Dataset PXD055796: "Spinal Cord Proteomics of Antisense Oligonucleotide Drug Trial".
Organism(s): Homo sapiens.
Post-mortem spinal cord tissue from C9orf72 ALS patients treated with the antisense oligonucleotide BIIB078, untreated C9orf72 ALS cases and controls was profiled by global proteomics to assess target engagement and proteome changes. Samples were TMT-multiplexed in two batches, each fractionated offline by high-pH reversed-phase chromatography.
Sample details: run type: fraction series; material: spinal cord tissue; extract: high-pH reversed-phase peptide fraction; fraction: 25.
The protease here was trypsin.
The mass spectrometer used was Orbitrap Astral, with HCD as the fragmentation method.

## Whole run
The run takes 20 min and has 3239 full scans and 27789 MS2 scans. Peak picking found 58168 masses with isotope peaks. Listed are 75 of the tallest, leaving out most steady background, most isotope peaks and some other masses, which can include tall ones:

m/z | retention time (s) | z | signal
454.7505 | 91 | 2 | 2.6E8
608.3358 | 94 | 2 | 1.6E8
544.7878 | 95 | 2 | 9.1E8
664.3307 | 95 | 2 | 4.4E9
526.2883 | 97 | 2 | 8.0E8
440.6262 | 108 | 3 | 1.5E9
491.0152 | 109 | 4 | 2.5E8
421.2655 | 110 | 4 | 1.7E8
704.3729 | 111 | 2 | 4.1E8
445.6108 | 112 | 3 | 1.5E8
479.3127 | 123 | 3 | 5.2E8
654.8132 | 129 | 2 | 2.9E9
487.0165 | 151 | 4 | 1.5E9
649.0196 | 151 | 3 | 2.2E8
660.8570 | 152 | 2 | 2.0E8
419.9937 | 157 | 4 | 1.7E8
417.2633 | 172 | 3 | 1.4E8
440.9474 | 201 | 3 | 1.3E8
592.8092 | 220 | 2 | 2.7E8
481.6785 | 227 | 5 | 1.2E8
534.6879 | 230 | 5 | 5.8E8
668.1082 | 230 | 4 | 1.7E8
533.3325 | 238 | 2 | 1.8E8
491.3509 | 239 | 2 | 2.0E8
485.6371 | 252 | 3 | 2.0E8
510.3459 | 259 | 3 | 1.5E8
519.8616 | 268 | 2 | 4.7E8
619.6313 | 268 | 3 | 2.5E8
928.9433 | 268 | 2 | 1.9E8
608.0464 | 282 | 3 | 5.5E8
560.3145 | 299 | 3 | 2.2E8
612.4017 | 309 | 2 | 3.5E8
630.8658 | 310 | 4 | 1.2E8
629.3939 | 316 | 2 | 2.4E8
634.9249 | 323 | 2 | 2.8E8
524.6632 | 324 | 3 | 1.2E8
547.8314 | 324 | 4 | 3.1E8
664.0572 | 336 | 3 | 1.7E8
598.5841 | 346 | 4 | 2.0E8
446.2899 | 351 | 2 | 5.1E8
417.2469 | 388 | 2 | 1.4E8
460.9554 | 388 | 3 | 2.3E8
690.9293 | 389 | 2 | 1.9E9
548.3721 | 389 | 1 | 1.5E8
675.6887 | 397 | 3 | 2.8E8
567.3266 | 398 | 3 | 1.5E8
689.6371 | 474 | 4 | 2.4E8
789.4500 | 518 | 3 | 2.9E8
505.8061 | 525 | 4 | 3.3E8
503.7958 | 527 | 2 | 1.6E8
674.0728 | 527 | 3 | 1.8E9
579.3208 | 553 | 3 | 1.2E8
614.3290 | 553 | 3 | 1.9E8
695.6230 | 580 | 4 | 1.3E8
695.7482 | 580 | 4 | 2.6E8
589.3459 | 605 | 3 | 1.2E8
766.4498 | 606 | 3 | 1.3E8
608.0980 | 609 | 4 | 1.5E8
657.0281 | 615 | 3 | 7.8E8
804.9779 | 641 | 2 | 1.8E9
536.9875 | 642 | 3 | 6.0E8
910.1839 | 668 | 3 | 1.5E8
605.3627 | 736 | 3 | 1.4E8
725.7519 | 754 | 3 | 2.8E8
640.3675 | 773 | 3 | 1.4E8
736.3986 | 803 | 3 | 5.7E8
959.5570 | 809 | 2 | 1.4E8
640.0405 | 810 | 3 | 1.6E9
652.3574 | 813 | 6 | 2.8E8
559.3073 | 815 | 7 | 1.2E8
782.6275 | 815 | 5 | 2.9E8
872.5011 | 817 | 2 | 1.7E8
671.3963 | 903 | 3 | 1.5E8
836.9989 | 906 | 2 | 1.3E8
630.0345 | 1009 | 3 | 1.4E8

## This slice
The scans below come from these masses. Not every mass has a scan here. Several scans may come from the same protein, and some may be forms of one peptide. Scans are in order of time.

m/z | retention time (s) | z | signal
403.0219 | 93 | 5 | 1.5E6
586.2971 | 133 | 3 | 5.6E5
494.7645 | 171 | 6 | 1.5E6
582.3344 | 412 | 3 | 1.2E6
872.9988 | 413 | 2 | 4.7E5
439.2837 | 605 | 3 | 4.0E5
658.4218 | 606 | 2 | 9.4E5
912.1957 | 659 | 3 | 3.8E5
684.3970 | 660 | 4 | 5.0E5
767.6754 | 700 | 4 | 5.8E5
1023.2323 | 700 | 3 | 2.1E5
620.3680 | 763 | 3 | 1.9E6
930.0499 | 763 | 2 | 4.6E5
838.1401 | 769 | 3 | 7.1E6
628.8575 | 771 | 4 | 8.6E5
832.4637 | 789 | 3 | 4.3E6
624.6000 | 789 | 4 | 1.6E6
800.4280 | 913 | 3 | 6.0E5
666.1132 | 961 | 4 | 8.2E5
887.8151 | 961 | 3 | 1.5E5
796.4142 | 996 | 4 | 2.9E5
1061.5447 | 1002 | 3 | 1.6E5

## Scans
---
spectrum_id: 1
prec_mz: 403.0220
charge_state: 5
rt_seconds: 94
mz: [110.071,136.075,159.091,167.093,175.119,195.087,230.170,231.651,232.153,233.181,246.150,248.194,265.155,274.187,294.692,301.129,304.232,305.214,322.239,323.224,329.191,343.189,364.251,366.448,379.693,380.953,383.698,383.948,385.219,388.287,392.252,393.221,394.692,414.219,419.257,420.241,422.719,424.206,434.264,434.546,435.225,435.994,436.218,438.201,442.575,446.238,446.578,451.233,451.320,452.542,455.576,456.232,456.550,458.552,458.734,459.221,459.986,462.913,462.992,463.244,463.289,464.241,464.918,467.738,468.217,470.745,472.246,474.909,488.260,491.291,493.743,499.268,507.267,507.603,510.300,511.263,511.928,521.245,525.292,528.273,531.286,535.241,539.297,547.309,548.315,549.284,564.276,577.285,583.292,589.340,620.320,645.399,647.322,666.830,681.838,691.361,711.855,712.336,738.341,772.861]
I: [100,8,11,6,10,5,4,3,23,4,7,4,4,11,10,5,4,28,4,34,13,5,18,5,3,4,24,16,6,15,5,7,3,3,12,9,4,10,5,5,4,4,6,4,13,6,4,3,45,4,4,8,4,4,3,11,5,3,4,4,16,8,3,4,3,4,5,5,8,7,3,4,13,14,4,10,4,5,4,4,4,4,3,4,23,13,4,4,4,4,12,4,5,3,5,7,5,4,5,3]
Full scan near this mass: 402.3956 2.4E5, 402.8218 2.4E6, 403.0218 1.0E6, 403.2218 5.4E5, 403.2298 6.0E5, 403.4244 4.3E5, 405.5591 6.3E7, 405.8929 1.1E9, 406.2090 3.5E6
Identified fragments: no ion series assigned
ID: no reliable match

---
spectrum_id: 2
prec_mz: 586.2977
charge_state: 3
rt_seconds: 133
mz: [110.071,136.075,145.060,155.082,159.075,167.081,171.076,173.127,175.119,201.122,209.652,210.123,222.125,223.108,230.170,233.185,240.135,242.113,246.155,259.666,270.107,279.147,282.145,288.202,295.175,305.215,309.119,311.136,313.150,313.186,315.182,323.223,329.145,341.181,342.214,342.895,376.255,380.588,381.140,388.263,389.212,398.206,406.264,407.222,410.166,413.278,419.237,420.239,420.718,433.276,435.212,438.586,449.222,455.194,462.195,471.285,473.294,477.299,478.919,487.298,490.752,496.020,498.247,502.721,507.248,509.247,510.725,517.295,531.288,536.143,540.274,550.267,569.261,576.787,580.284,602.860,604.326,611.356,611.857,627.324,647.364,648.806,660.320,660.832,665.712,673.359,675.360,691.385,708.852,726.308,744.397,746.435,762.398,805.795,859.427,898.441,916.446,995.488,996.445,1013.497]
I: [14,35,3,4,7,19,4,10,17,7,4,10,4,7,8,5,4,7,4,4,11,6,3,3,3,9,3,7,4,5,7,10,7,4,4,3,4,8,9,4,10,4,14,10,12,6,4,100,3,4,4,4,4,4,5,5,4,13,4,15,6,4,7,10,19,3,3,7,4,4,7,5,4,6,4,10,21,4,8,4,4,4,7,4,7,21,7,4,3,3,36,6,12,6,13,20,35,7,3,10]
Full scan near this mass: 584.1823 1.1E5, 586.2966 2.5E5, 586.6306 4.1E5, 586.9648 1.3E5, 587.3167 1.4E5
Identified fragments: 175.119 y1; 242.113 SPG internal; 288.202 y2; 305.215 cleaved tag; 311.136 EQA-H2O internal; 313.150 ASPG internal; 313.186 QAI internal; 329.145 EQA internal; 342.214 y3-NH3; 420.239 b1; 487.298 y4; 498.247 y10 2+; 517.295 b2; 580.284 precursor-H2O 3+; 604.326 b3; 647.364 a4; 660.320 y14-H2O 2+; 673.359 y6; 675.360 b4; 744.397 y7; 762.398 b5; 898.441 y9; 995.488 y10; 1013.497 b8
ID: (tmtpro)-DPSASPGD(-h2o)AGEQAIR
Probability correct: 40%

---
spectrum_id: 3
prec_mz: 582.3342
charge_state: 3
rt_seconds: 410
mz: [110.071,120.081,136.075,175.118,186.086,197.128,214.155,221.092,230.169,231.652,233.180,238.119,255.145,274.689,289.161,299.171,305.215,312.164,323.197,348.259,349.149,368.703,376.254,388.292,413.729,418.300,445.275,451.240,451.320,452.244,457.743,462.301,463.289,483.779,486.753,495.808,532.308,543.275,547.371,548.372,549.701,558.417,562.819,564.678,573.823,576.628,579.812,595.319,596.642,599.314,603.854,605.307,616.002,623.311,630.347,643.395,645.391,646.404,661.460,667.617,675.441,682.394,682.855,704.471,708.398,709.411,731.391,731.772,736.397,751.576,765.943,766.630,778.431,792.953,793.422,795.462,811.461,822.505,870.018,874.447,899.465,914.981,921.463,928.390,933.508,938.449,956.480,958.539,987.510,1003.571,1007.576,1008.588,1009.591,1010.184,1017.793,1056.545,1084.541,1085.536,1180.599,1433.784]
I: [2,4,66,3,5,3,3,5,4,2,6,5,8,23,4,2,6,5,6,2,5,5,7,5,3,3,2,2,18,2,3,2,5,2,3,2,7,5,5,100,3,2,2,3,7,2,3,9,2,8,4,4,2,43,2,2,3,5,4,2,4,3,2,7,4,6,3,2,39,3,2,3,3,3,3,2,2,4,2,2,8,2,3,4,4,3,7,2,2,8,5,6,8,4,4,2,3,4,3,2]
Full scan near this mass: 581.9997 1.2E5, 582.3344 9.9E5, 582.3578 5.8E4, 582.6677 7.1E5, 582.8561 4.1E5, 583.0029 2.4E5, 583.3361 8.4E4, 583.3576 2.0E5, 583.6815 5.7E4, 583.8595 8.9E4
Identified fragments: 136.075 immonium Y; 186.086 GQ internal; 221.092 YG internal; 274.689 y2 2+; 299.171 GQL internal; 305.215 cleaved tag; 348.259 a1; 349.149 YGQ internal; 376.254 b1; 445.275 b2-H2O; 451.320 y1; 463.289 b2; 548.372 y2; 595.319 a3; 605.307 b3-H2O; 623.311 b3; 661.460 y3; 708.398 a4; 736.397 b4; 899.465 b5; 956.480 b6; 1009.591 y6; 1056.545 a7; 1084.541 b7; 1085.536 b7 isotope; 1180.599 b8-NH3
ID: (tmtpro)-ASC(cam)LYGQLPK(tmtpro)
Probability correct: 99%

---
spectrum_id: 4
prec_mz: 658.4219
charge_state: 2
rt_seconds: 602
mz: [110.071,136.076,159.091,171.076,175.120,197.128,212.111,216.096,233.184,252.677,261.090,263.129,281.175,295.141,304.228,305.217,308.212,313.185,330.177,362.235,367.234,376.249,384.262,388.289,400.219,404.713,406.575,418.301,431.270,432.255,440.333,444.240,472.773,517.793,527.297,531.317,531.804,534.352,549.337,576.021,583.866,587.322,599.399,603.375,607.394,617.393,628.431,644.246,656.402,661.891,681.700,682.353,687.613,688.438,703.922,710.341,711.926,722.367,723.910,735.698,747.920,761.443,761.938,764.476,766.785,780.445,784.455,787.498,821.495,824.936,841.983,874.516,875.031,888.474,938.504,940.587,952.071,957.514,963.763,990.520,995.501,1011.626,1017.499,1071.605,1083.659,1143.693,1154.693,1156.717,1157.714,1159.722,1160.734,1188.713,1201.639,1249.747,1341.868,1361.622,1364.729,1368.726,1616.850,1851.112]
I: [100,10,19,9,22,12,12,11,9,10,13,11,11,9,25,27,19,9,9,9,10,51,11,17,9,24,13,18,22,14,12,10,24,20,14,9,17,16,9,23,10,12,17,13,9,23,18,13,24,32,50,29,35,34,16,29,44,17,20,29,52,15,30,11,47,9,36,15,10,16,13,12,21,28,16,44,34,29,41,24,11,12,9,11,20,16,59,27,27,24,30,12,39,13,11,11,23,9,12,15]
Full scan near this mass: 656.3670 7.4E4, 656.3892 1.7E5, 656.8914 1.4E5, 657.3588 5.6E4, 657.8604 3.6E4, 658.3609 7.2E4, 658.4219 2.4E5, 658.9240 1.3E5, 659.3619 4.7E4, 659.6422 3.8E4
Identified fragments: 175.120 y1; 376.249 b1; 384.262 y3-NH3; 617.393 b4; 688.438 b5; 787.498 b6; 940.587 y9; 1011.626 b8-NH3
ID: (tmtpro)-ALGAAVQLLR
Probability correct: 90%

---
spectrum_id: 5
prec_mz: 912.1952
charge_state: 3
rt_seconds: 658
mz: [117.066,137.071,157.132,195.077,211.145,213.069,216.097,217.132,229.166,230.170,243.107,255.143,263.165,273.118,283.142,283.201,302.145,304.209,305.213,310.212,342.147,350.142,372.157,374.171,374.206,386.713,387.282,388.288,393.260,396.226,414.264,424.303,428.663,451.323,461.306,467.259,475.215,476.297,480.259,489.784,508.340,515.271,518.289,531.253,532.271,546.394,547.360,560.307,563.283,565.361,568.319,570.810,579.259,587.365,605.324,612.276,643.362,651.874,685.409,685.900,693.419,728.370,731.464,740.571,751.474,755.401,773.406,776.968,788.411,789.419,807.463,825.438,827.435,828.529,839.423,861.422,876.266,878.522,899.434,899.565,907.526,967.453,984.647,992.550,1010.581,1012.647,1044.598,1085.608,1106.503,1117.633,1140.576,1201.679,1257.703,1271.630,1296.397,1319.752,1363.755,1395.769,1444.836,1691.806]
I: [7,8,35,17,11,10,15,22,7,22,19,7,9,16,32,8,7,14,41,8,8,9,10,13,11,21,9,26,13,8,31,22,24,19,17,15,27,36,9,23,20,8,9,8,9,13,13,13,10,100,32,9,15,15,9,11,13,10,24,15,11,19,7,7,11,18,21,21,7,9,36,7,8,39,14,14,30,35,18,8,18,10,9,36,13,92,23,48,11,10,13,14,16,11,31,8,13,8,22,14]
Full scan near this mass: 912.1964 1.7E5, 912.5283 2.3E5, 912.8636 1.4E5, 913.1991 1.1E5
Identified fragments: 157.132 a2; 243.107 QGG internal; 305.213 cleaved tag; 374.171 PFE internal; 396.226 LPGQ internal; 451.323 y1; 467.259 b5; 475.215 PFET internal; 508.340 y2; 565.361 y3; 568.319 y8 2+; 693.419 y4; 807.463 y5; 828.529 PGQLK(tmtpro) internal; 984.647 a7; 1012.647 b7; 1085.608 b17 2+; 1117.633 y8-H2O
ID: ALPGQLK(tmtpro)PFETLLSQNQGGK(tmtpro)
Probability correct: 90%

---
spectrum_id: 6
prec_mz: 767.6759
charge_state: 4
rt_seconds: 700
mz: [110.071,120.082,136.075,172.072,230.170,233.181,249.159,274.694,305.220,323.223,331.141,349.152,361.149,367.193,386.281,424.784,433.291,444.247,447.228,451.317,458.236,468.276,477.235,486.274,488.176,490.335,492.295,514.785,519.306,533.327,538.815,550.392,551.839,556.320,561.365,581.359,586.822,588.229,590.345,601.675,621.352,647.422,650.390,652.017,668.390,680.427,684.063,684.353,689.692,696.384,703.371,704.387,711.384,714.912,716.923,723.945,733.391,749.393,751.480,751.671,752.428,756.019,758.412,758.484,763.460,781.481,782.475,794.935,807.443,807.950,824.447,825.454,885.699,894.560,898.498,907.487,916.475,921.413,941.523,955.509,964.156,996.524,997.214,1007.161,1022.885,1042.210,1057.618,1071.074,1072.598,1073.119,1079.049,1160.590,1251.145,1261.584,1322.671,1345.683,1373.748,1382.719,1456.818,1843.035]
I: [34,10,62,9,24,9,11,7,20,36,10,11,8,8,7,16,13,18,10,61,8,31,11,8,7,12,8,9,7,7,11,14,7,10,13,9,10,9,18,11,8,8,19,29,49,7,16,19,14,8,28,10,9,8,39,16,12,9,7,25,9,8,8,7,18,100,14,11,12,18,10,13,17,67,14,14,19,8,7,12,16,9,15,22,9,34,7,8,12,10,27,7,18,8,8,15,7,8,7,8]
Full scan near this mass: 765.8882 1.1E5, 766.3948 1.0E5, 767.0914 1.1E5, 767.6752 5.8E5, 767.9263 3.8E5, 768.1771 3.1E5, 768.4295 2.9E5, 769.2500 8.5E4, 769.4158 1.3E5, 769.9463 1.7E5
Identified fragments: 136.075 immonium Y; 451.317 y1; 468.276 b1; 550.392 y2; 561.365 AGK(tmtpro) internal; 581.359 b2; 650.390 b3-H2O; 668.390 b3; 716.923 y7 2+; 752.428 y8 2+; 763.460 b4-H2O; 781.481 b4; 807.950 y9-H2O 2+; 894.560 b5; 898.498 y10 2+; 955.509 y11 2+; 1057.618 b6; 1079.049 y13-NH3 2+; 1251.145 b16-NH3 2+
ID: (tmtpro)-YISLIYTNYEAGK(tmtpro)DDYVK(tmtpro)
Probability correct: 99%

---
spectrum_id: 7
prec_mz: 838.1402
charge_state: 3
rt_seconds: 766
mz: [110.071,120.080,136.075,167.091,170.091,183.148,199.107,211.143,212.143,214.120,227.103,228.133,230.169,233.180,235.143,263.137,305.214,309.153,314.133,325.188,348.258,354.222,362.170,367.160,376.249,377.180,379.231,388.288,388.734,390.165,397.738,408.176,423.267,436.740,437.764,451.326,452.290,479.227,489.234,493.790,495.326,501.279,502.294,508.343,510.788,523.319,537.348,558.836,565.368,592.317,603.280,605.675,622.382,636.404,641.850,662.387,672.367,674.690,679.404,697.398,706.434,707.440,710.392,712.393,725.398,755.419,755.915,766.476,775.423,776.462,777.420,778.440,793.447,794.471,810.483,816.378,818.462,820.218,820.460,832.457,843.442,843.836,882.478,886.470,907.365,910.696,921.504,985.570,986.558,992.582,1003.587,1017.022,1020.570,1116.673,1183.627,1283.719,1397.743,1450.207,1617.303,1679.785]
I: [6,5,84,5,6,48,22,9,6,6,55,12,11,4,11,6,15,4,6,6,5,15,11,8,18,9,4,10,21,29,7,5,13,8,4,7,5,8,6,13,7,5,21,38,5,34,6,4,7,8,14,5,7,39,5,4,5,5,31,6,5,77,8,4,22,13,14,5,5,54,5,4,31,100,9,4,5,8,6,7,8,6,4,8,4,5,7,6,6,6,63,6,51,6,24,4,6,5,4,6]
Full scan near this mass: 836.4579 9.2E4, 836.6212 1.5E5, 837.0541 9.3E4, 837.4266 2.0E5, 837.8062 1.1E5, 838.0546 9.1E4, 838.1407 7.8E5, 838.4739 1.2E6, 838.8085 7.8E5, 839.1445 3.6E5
Identified fragments: 120.080 immonium F; 136.075 immonium Y; 183.148 LP-CO internal; 199.107 PE-CO internal; 211.143 LP internal; 214.120 VN internal; 227.103 PE internal; 228.133 NL internal; 235.143 YV-CO internal; 263.137 YV internal; 305.214 cleaved tag; 314.133 SPE internal; 325.188 NLP internal; 348.258 a1; 376.249 b1; 377.180 YVN internal; 390.165 PEY internal; 451.326 y1; 489.234 PEYV internal; 493.790 y7-NH3 2+; 495.326 a2; 502.294 y7 2+; 508.343 y2; 523.319 b2; 558.836 y8 2+; 603.280 PEYVN internal; 622.382 y3; 636.404 b3; 662.387 y4-NH3; 679.404 y4; 707.440 b4; 766.476 a5; 776.462 b5-H2O; 793.447 y5; 794.471 b5; 832.457 precursor-NH3 3+; 986.558 y7-NH3; 1003.587 y7; 1020.570 b7; 1116.673 y8; 1183.627 b8
ID: (tmtpro)-AFLASPEYVNLPINGNGK(tmtpro)
Probability correct: 99%

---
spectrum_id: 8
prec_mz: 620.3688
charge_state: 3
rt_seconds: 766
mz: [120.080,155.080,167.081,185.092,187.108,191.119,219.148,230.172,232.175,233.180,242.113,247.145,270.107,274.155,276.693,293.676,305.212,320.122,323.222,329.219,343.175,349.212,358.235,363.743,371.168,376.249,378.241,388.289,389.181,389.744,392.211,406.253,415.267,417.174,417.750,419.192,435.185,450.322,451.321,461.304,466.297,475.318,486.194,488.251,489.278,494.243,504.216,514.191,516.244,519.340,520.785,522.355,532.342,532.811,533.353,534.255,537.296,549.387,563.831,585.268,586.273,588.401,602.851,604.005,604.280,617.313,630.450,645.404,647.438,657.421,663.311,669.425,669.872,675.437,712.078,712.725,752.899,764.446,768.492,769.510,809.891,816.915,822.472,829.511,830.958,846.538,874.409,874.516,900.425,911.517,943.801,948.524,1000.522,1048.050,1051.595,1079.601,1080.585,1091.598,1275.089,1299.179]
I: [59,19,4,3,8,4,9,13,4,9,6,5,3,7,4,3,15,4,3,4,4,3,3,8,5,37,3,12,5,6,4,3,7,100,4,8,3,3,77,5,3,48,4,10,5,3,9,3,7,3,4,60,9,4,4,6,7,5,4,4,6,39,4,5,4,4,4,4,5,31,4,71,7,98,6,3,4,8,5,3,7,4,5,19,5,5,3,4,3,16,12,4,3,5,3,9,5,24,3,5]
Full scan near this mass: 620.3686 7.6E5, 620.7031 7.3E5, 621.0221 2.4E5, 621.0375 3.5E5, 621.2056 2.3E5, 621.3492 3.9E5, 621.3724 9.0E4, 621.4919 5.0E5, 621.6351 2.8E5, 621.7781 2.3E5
Identified fragments: 120.080 immonium F; 155.080 PG internal; 167.081 SP-H2O internal; 185.092 SP internal; 219.148 VF-CO internal; 242.113 SPG internal; 247.145 VF internal; 305.212 cleaved tag; 320.122 GFD internal; 376.249 b1; 389.181 SPGF internal; 417.174 PGFD internal; 419.192 GFDV internal; 451.321 y1; 475.318 b2; 516.244 PGFDV internal; 522.355 y2; 588.401 b3; 647.438 a4; 657.421 b4-H2O; 663.311 PGFDVF internal; 669.425 y3; 675.437 b4; 768.492 y4; 829.511 b6; 1091.598 b8
ID: (tmtpro)-AVISPGFDVFAK(tmtpro)
Probability correct: 99%

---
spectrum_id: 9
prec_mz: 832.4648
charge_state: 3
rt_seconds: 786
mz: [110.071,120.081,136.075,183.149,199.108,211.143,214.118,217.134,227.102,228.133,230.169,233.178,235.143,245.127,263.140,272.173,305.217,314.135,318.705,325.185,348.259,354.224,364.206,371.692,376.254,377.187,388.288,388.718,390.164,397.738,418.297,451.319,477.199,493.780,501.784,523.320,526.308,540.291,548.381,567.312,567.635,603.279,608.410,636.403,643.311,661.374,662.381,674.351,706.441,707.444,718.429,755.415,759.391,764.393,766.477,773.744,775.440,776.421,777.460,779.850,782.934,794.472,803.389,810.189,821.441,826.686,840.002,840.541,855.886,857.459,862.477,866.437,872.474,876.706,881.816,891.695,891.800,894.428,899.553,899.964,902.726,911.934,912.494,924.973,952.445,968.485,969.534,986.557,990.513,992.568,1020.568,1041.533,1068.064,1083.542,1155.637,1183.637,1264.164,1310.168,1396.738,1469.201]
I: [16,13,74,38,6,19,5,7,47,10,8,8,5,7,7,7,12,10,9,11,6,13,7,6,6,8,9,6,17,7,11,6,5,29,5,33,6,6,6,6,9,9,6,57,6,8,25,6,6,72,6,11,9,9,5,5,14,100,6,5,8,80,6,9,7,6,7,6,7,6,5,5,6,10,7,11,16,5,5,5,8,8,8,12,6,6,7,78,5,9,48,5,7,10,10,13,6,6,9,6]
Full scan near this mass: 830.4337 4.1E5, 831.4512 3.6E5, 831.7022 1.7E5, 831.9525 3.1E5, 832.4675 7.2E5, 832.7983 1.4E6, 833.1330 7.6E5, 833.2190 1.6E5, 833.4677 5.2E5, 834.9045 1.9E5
Relative to scan 7, the neutral mass is about 17.03 Da lighter. Shared peaks include scan 7's b1, b2, b3, b4, b5, b7, b8 and y1. Shifted by that mass, divided by the ion's charge: that scan's y4 to 662.381, y5 to 776.421, y7 to 986.557, y7 2+ to 493.780.
Identified fragments: 120.081 immonium F; 136.075 immonium Y; 183.149 LP-CO internal; 199.108 PE-CO internal; 211.143 LP internal; 214.118 VN internal; 227.102 PE internal; 228.133 NL internal; 235.143 YV-CO internal; 263.140 YV internal; 305.217 cleaved tag; 314.135 SPE internal; 325.185 NLP internal; 348.259 a1; 376.254 b1; 388.718 y5 2+; 390.164 PEY internal; 451.319 y1; 477.199 SPEY internal; 493.780 y7 2+; 523.320 b2; 603.279 PEYVN internal; 608.410 a3; 636.403 b3; 662.381 y4; 707.444 b4; 759.391 y5-NH3; 766.477 a5; 776.421 y5; 794.472 b5; 872.474 y6-NH3; 969.534 y7-NH3; 986.557 y7; 992.568 a7; 1020.568 b7; 1155.637 a8; 1183.637 b8; 1396.738 b10
ID: (tmtpro)-AFLASPEYVNLPINGN(-nh3)GK(tmtpro)
Probability correct: 65%
Other contenders: (tmtpro)-AFLASPEYVNLPIN(-nh3)GNGK(tmtpro), probability 5%
Too few site-determining ions to place the modification firmly.

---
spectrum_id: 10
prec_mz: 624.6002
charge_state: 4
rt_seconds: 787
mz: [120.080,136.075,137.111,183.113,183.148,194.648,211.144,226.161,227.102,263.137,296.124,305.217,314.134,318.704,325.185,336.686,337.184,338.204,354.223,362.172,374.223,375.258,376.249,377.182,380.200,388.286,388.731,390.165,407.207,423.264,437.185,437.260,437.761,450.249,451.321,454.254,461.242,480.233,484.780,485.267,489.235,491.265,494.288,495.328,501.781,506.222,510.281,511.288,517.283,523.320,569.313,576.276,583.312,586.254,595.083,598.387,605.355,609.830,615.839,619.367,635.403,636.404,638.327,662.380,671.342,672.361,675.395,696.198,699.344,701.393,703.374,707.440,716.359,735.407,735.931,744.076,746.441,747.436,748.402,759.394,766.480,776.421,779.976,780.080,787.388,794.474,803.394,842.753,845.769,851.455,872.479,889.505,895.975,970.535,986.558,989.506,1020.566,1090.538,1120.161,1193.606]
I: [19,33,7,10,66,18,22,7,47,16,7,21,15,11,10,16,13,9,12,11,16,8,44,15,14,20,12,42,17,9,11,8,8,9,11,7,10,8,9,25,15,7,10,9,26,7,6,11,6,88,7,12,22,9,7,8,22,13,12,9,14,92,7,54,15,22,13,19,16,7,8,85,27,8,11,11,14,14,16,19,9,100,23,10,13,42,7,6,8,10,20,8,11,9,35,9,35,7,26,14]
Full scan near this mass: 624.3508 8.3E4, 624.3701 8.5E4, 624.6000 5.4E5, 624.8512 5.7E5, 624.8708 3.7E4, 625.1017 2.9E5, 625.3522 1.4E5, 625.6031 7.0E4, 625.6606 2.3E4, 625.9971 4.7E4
Relative to scan 7, this peptide measures about 17.03 Da lighter. Shared peaks include that scan's b1, b2, b3, b4, b5, b7 and y1. Shifted by that mass: that scan's y3 to 605.355, y4 to 662.380, y5 to 776.421, y7 to 986.558.
Identified fragments: 120.080 immonium F; 136.075 immonium Y; 183.148 LP-CO internal; 211.144 LP internal; 226.161 y1 2+; 227.102 PE internal; 263.137 YV internal; 296.124 SPE-H2O internal; 314.134 SPE internal; 325.185 NLP internal; 376.249 b1; 377.182 YVN internal; 380.200 y5-NH3 2+; 390.165 PEY internal; 451.321 y1; 485.267 y7-NH3 2+; 489.235 PEYV internal; 495.328 a2; 506.222 EYVN internal; 523.320 b2; 605.355 y3; 636.404 b3; 662.380 y4; 707.440 b4; 716.359 PEYVNL internal; 759.394 y5-NH3; 766.480 a5; 776.421 y5; 794.474 b5; 851.455 y13 2+; 872.479 y6-NH3; 889.505 y6; 986.558 y7; 1020.566 b7
ID: (tmtpro)-AFLASPEYVNLPINGN(-nh3)GK(tmtpro)
Probability correct: 70%

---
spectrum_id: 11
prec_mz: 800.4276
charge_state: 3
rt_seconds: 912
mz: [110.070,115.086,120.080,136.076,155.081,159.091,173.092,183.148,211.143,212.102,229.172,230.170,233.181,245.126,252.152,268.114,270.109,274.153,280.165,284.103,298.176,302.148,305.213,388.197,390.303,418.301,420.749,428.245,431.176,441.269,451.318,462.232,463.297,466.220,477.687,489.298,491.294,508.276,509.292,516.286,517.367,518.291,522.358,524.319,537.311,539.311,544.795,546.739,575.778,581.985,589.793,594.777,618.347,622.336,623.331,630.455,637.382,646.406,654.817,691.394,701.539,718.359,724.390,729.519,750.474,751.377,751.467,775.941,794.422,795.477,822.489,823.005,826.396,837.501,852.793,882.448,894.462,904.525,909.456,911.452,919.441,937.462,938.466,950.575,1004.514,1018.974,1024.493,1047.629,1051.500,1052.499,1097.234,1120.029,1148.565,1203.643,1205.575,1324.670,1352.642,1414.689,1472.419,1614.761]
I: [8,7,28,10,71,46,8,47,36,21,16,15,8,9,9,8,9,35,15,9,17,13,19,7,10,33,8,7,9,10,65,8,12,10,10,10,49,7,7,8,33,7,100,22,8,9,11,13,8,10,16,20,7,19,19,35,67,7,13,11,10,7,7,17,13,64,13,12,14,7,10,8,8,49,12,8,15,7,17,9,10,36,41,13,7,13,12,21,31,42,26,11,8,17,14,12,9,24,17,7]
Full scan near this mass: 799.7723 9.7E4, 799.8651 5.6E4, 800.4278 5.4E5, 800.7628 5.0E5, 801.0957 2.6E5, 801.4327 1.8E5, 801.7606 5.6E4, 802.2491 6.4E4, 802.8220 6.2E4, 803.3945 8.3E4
Identified fragments: 120.080 immonium F; 159.091 immonium W; 280.165 PLS-H2O internal; 298.176 PLS internal; 302.148 PGF internal; 305.213 cleaved tag; 451.318 y1; 463.297 a1; 491.294 b1; 522.358 y2; 524.319 y7 2+; 622.336 b2; 637.382 y3; 750.474 y4; 751.377 b3; 794.422 precursor-H2O 3+; 837.501 y5; 909.456 a4; 919.441 b4-H2O; 937.462 b4; 938.466 b4 isotope; 950.575 y6; 1047.629 y7; 1051.500 b5; 1148.565 b6; 1205.575 b7; 1352.642 b8
ID: (tmtpro)-WMEWNPGFPLSIDAK(tmtpro)
Probability correct: 99%

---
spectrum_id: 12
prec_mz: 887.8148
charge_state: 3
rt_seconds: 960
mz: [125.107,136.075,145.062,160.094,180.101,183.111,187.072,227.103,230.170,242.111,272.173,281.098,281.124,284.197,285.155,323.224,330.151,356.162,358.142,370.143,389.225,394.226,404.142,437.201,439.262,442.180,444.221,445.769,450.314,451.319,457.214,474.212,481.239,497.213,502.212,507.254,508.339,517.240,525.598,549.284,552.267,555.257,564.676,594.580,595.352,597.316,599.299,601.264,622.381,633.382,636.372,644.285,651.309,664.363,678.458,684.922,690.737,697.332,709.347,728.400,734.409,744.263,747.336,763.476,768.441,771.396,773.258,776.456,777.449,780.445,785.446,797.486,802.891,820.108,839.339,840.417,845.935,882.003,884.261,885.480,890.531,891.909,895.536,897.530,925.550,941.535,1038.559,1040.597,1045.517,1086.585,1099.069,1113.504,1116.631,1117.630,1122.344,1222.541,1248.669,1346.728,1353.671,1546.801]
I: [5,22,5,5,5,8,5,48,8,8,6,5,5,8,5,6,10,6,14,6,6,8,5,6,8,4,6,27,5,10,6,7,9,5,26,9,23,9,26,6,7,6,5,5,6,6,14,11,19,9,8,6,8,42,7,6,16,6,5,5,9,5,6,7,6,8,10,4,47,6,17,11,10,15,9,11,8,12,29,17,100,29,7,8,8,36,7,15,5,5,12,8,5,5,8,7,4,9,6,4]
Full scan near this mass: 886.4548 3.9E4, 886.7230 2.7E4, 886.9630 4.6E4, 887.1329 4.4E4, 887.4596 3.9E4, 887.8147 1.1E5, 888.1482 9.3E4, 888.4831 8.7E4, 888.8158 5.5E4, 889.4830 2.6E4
Identified fragments: 136.075 immonium Y; 358.142 PEM internal; 451.319 y1; 457.214 PEMV internal; 508.339 y2; 601.264 PEMVGS internal; 622.381 y3; 636.372 a3; 664.363 b3; 777.449 b4; 785.446 y4; 890.531 b5; 941.535 y6; 1040.597 y7; 1116.631 b7; 1117.630 b7 isotope; 1346.728 b9
ID: (tmtpro)-DMIILPEMVGSMVGVYNGK(tmtpro)
Probability correct: 99%

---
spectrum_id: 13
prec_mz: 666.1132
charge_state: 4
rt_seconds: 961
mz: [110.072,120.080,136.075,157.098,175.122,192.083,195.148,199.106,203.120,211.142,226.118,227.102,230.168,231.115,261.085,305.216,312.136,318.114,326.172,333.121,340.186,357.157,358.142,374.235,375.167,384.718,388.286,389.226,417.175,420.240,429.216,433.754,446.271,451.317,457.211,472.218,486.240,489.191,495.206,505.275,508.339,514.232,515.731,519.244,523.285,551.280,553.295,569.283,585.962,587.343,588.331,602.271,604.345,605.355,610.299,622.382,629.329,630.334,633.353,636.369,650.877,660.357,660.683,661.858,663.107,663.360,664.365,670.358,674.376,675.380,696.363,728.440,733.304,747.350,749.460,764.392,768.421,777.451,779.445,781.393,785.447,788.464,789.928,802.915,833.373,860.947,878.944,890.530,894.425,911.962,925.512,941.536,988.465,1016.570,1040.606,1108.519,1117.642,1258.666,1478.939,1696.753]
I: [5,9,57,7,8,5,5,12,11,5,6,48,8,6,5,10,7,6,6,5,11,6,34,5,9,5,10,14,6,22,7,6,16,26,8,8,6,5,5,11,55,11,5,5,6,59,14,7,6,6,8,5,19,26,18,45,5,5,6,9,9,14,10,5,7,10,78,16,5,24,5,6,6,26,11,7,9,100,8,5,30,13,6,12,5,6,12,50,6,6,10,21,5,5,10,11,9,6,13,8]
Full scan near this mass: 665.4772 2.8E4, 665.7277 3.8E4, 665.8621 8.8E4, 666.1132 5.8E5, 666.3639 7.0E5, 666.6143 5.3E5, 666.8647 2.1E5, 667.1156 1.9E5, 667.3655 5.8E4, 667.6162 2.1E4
Same neutral mass as scan 12, at another charge and at about the same time. The peaks in common include scan 12's b4, b5, y1, y2, y3, y4, y6 and y7.
Identified fragments: 136.075 immonium Y; 157.098 VG internal; 199.106 PE-CO internal; 203.120 MV-CO internal; 211.142 LP internal; 227.102 PE internal; 231.115 MV internal; 305.216 cleaved tag; 340.186 LPE internal; 358.142 PEM internal; 375.167 MVGS internal; 384.718 y4-NH3 2+; 420.240 b1; 451.317 y1; 457.211 PEMV internal; 508.339 y2; 514.232 PEMVG internal; 523.285 a2; 551.280 b2; 605.355 y3-NH3; 622.382 y3; 636.369 a3; 661.858 precursor-NH3 4+; 664.365 b3; 764.392 y12-H2O 2+; 768.421 y4-NH3; 777.451 b4; 785.447 y4; 890.530 b5; 941.536 y6; 1040.606 y7; 1258.666 y9
ID: (tmtpro)-DMIILPEMVGSMVGVYNGK(tmtpro)
Probability correct: 99%

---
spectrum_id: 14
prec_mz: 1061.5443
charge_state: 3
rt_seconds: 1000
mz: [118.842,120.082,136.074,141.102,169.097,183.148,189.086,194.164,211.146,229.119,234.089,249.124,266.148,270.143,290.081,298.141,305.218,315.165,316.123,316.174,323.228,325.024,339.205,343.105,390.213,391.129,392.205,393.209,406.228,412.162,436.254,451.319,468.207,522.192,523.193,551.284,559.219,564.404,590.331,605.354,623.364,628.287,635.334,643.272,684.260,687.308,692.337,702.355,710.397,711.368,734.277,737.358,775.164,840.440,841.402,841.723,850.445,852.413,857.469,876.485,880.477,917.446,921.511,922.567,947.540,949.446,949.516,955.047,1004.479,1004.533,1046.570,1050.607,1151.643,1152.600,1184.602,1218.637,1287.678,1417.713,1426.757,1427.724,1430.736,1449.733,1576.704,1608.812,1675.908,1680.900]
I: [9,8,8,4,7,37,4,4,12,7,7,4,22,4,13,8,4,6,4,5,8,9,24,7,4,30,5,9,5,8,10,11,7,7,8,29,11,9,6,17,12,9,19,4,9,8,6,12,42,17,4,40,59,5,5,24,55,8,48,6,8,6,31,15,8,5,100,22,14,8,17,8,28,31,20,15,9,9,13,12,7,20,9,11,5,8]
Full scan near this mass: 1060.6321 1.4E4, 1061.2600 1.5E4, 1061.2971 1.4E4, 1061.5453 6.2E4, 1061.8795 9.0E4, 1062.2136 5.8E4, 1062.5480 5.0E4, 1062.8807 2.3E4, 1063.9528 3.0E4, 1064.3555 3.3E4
Identified fragments: 120.082 immonium F; 270.143 PAT internal; 315.165 QSV internal; 339.205 PIQ internal; 391.129 TC(cam)E internal; 436.254 b1; 451.319 y1; 551.284 b2; 559.219 PATC(cam)E internal; 605.354 y3-H2O; 623.364 y3; 710.397 y4; 737.358 b3; 840.440 y5-NH3; 850.445 b4; 857.469 y5; 949.516 b5; 1004.533 y6; 1046.570 b6; 1218.637 b8; 1675.908 y12
ID: (tmtpro)-MDWLVPATC(cam)EPIQSVFFFSGDK(tmtpro)
Probability correct: 99%

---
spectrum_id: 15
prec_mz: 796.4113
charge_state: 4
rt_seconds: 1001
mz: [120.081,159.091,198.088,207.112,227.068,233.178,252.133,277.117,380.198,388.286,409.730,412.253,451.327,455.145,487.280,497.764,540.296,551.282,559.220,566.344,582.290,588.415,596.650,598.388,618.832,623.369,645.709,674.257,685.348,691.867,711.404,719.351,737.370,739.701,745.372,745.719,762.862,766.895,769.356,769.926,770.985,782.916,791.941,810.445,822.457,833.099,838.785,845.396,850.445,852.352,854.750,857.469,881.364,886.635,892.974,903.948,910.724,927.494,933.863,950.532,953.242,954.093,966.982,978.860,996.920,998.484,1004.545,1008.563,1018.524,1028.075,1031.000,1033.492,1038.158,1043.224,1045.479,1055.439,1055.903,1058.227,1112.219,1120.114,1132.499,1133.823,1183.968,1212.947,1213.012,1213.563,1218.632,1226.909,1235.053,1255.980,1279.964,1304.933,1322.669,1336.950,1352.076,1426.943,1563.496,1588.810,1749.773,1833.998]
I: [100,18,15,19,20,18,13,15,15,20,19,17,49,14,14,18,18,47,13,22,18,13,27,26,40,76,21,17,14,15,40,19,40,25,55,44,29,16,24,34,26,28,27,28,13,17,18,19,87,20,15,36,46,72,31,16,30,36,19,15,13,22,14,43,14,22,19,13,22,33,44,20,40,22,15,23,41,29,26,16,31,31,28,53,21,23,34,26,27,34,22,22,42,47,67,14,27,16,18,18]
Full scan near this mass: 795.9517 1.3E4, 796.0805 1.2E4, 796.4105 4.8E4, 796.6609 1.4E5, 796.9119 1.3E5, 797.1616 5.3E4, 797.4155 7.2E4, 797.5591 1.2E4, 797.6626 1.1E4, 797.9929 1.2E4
Same neutral mass as scan 14, in a different charge state and at about the same time. Shared peaks include scan 14's b2, b3, b4, b8, y1, y3, y5 and y6.
Identified fragments: 120.081 immonium F; 159.091 immonium W; 451.327 y1; 551.282 b2; 566.344 y2; 623.369 y3; 719.351 b3-H2O; 737.370 b3; 850.445 b4; 857.469 y5; 1004.545 y6; 1218.632 b8
ID: (tmtpro)-MDWLVPATC(cam)EPIQSVFFFSGDK(tmtpro)
Probability correct: 90%

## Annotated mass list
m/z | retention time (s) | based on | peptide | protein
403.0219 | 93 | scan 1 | unlabelled | -
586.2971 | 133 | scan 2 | (tmtpro)-DPSASPGD(-h2o)AGEQAIR (only a guess) | VCL, if the peptide is right
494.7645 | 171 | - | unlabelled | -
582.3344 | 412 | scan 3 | (tmtpro)-ASC(cam)LYGQLPK(tmtpro) | GSTP1
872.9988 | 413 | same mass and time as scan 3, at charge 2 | (tmtpro)-ASC(cam)LYGQLPK(tmtpro) | GSTP1
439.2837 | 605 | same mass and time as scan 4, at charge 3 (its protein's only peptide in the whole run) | (tmtpro)-ALGAAVQLLR | ARHGEF40 (rests on one peptide)
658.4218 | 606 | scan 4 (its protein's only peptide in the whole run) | (tmtpro)-ALGAAVQLLR | ARHGEF40 (rests on one peptide)
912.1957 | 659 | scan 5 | ALPGQLK(tmtpro)PFETLLSQNQGGK(tmtpro) | GSTP1
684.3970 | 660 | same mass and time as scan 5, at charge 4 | ALPGQLK(tmtpro)PFETLLSQNQGGK(tmtpro) | GSTP1
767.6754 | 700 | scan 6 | (tmtpro)-YISLIYTNYEAGK(tmtpro)DDYVK(tmtpro) | GSTP1
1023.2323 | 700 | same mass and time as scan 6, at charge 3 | (tmtpro)-YISLIYTNYEAGK(tmtpro)DDYVK(tmtpro) | GSTP1
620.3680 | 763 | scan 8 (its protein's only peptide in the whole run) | (tmtpro)-AVISPGFDVFAK(tmtpro) | C2 (rests on one peptide)
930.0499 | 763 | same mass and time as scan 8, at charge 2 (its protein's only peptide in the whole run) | (tmtpro)-AVISPGFDVFAK(tmtpro) | C2 (rests on one peptide)
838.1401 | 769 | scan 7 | (tmtpro)-AFLASPEYVNLPINGNGK(tmtpro) | GSTP1
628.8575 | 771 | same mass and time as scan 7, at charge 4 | (tmtpro)-AFLASPEYVNLPINGNGK(tmtpro) | GSTP1
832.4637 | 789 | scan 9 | (tmtpro)-AFLASPEYVNLPINGN(-nh3)GK(tmtpro) (uncertain) | GSTP1, if the peptide is right
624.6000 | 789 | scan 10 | (tmtpro)-AFLASPEYVNLPINGN(-nh3)GK(tmtpro) (uncertain) | GSTP1, if the peptide is right
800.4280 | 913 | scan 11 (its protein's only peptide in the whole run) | (tmtpro)-WMEWNPGFPLSIDAK(tmtpro) | ALOX5 (rests on one peptide)
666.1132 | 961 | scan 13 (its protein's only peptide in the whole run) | (tmtpro)-DMIILPEMVGSMVGVYNGK(tmtpro) | RPS15 (rests on one peptide)
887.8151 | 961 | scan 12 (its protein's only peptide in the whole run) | (tmtpro)-DMIILPEMVGSMVGVYNGK(tmtpro) | RPS15 (rests on one peptide)
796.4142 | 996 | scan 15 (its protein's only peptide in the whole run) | (tmtpro)-MDWLVPATC(cam)EPIQSVFFFSGDK(tmtpro) | VTN (rests on one peptide)
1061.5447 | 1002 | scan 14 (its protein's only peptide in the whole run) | (tmtpro)-MDWLVPATC(cam)EPIQSVFFFSGDK(tmtpro) | VTN (rests on one peptide)

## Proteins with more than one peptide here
- Scans 3, 5, 6 and 7: 4 peptides of Glutathione S-transferase P (GSTP1, P09211). These scans cover residues 46-55, 104-141 and 192-209 of its 210 residues. Scans 9 and 10 may belong here too.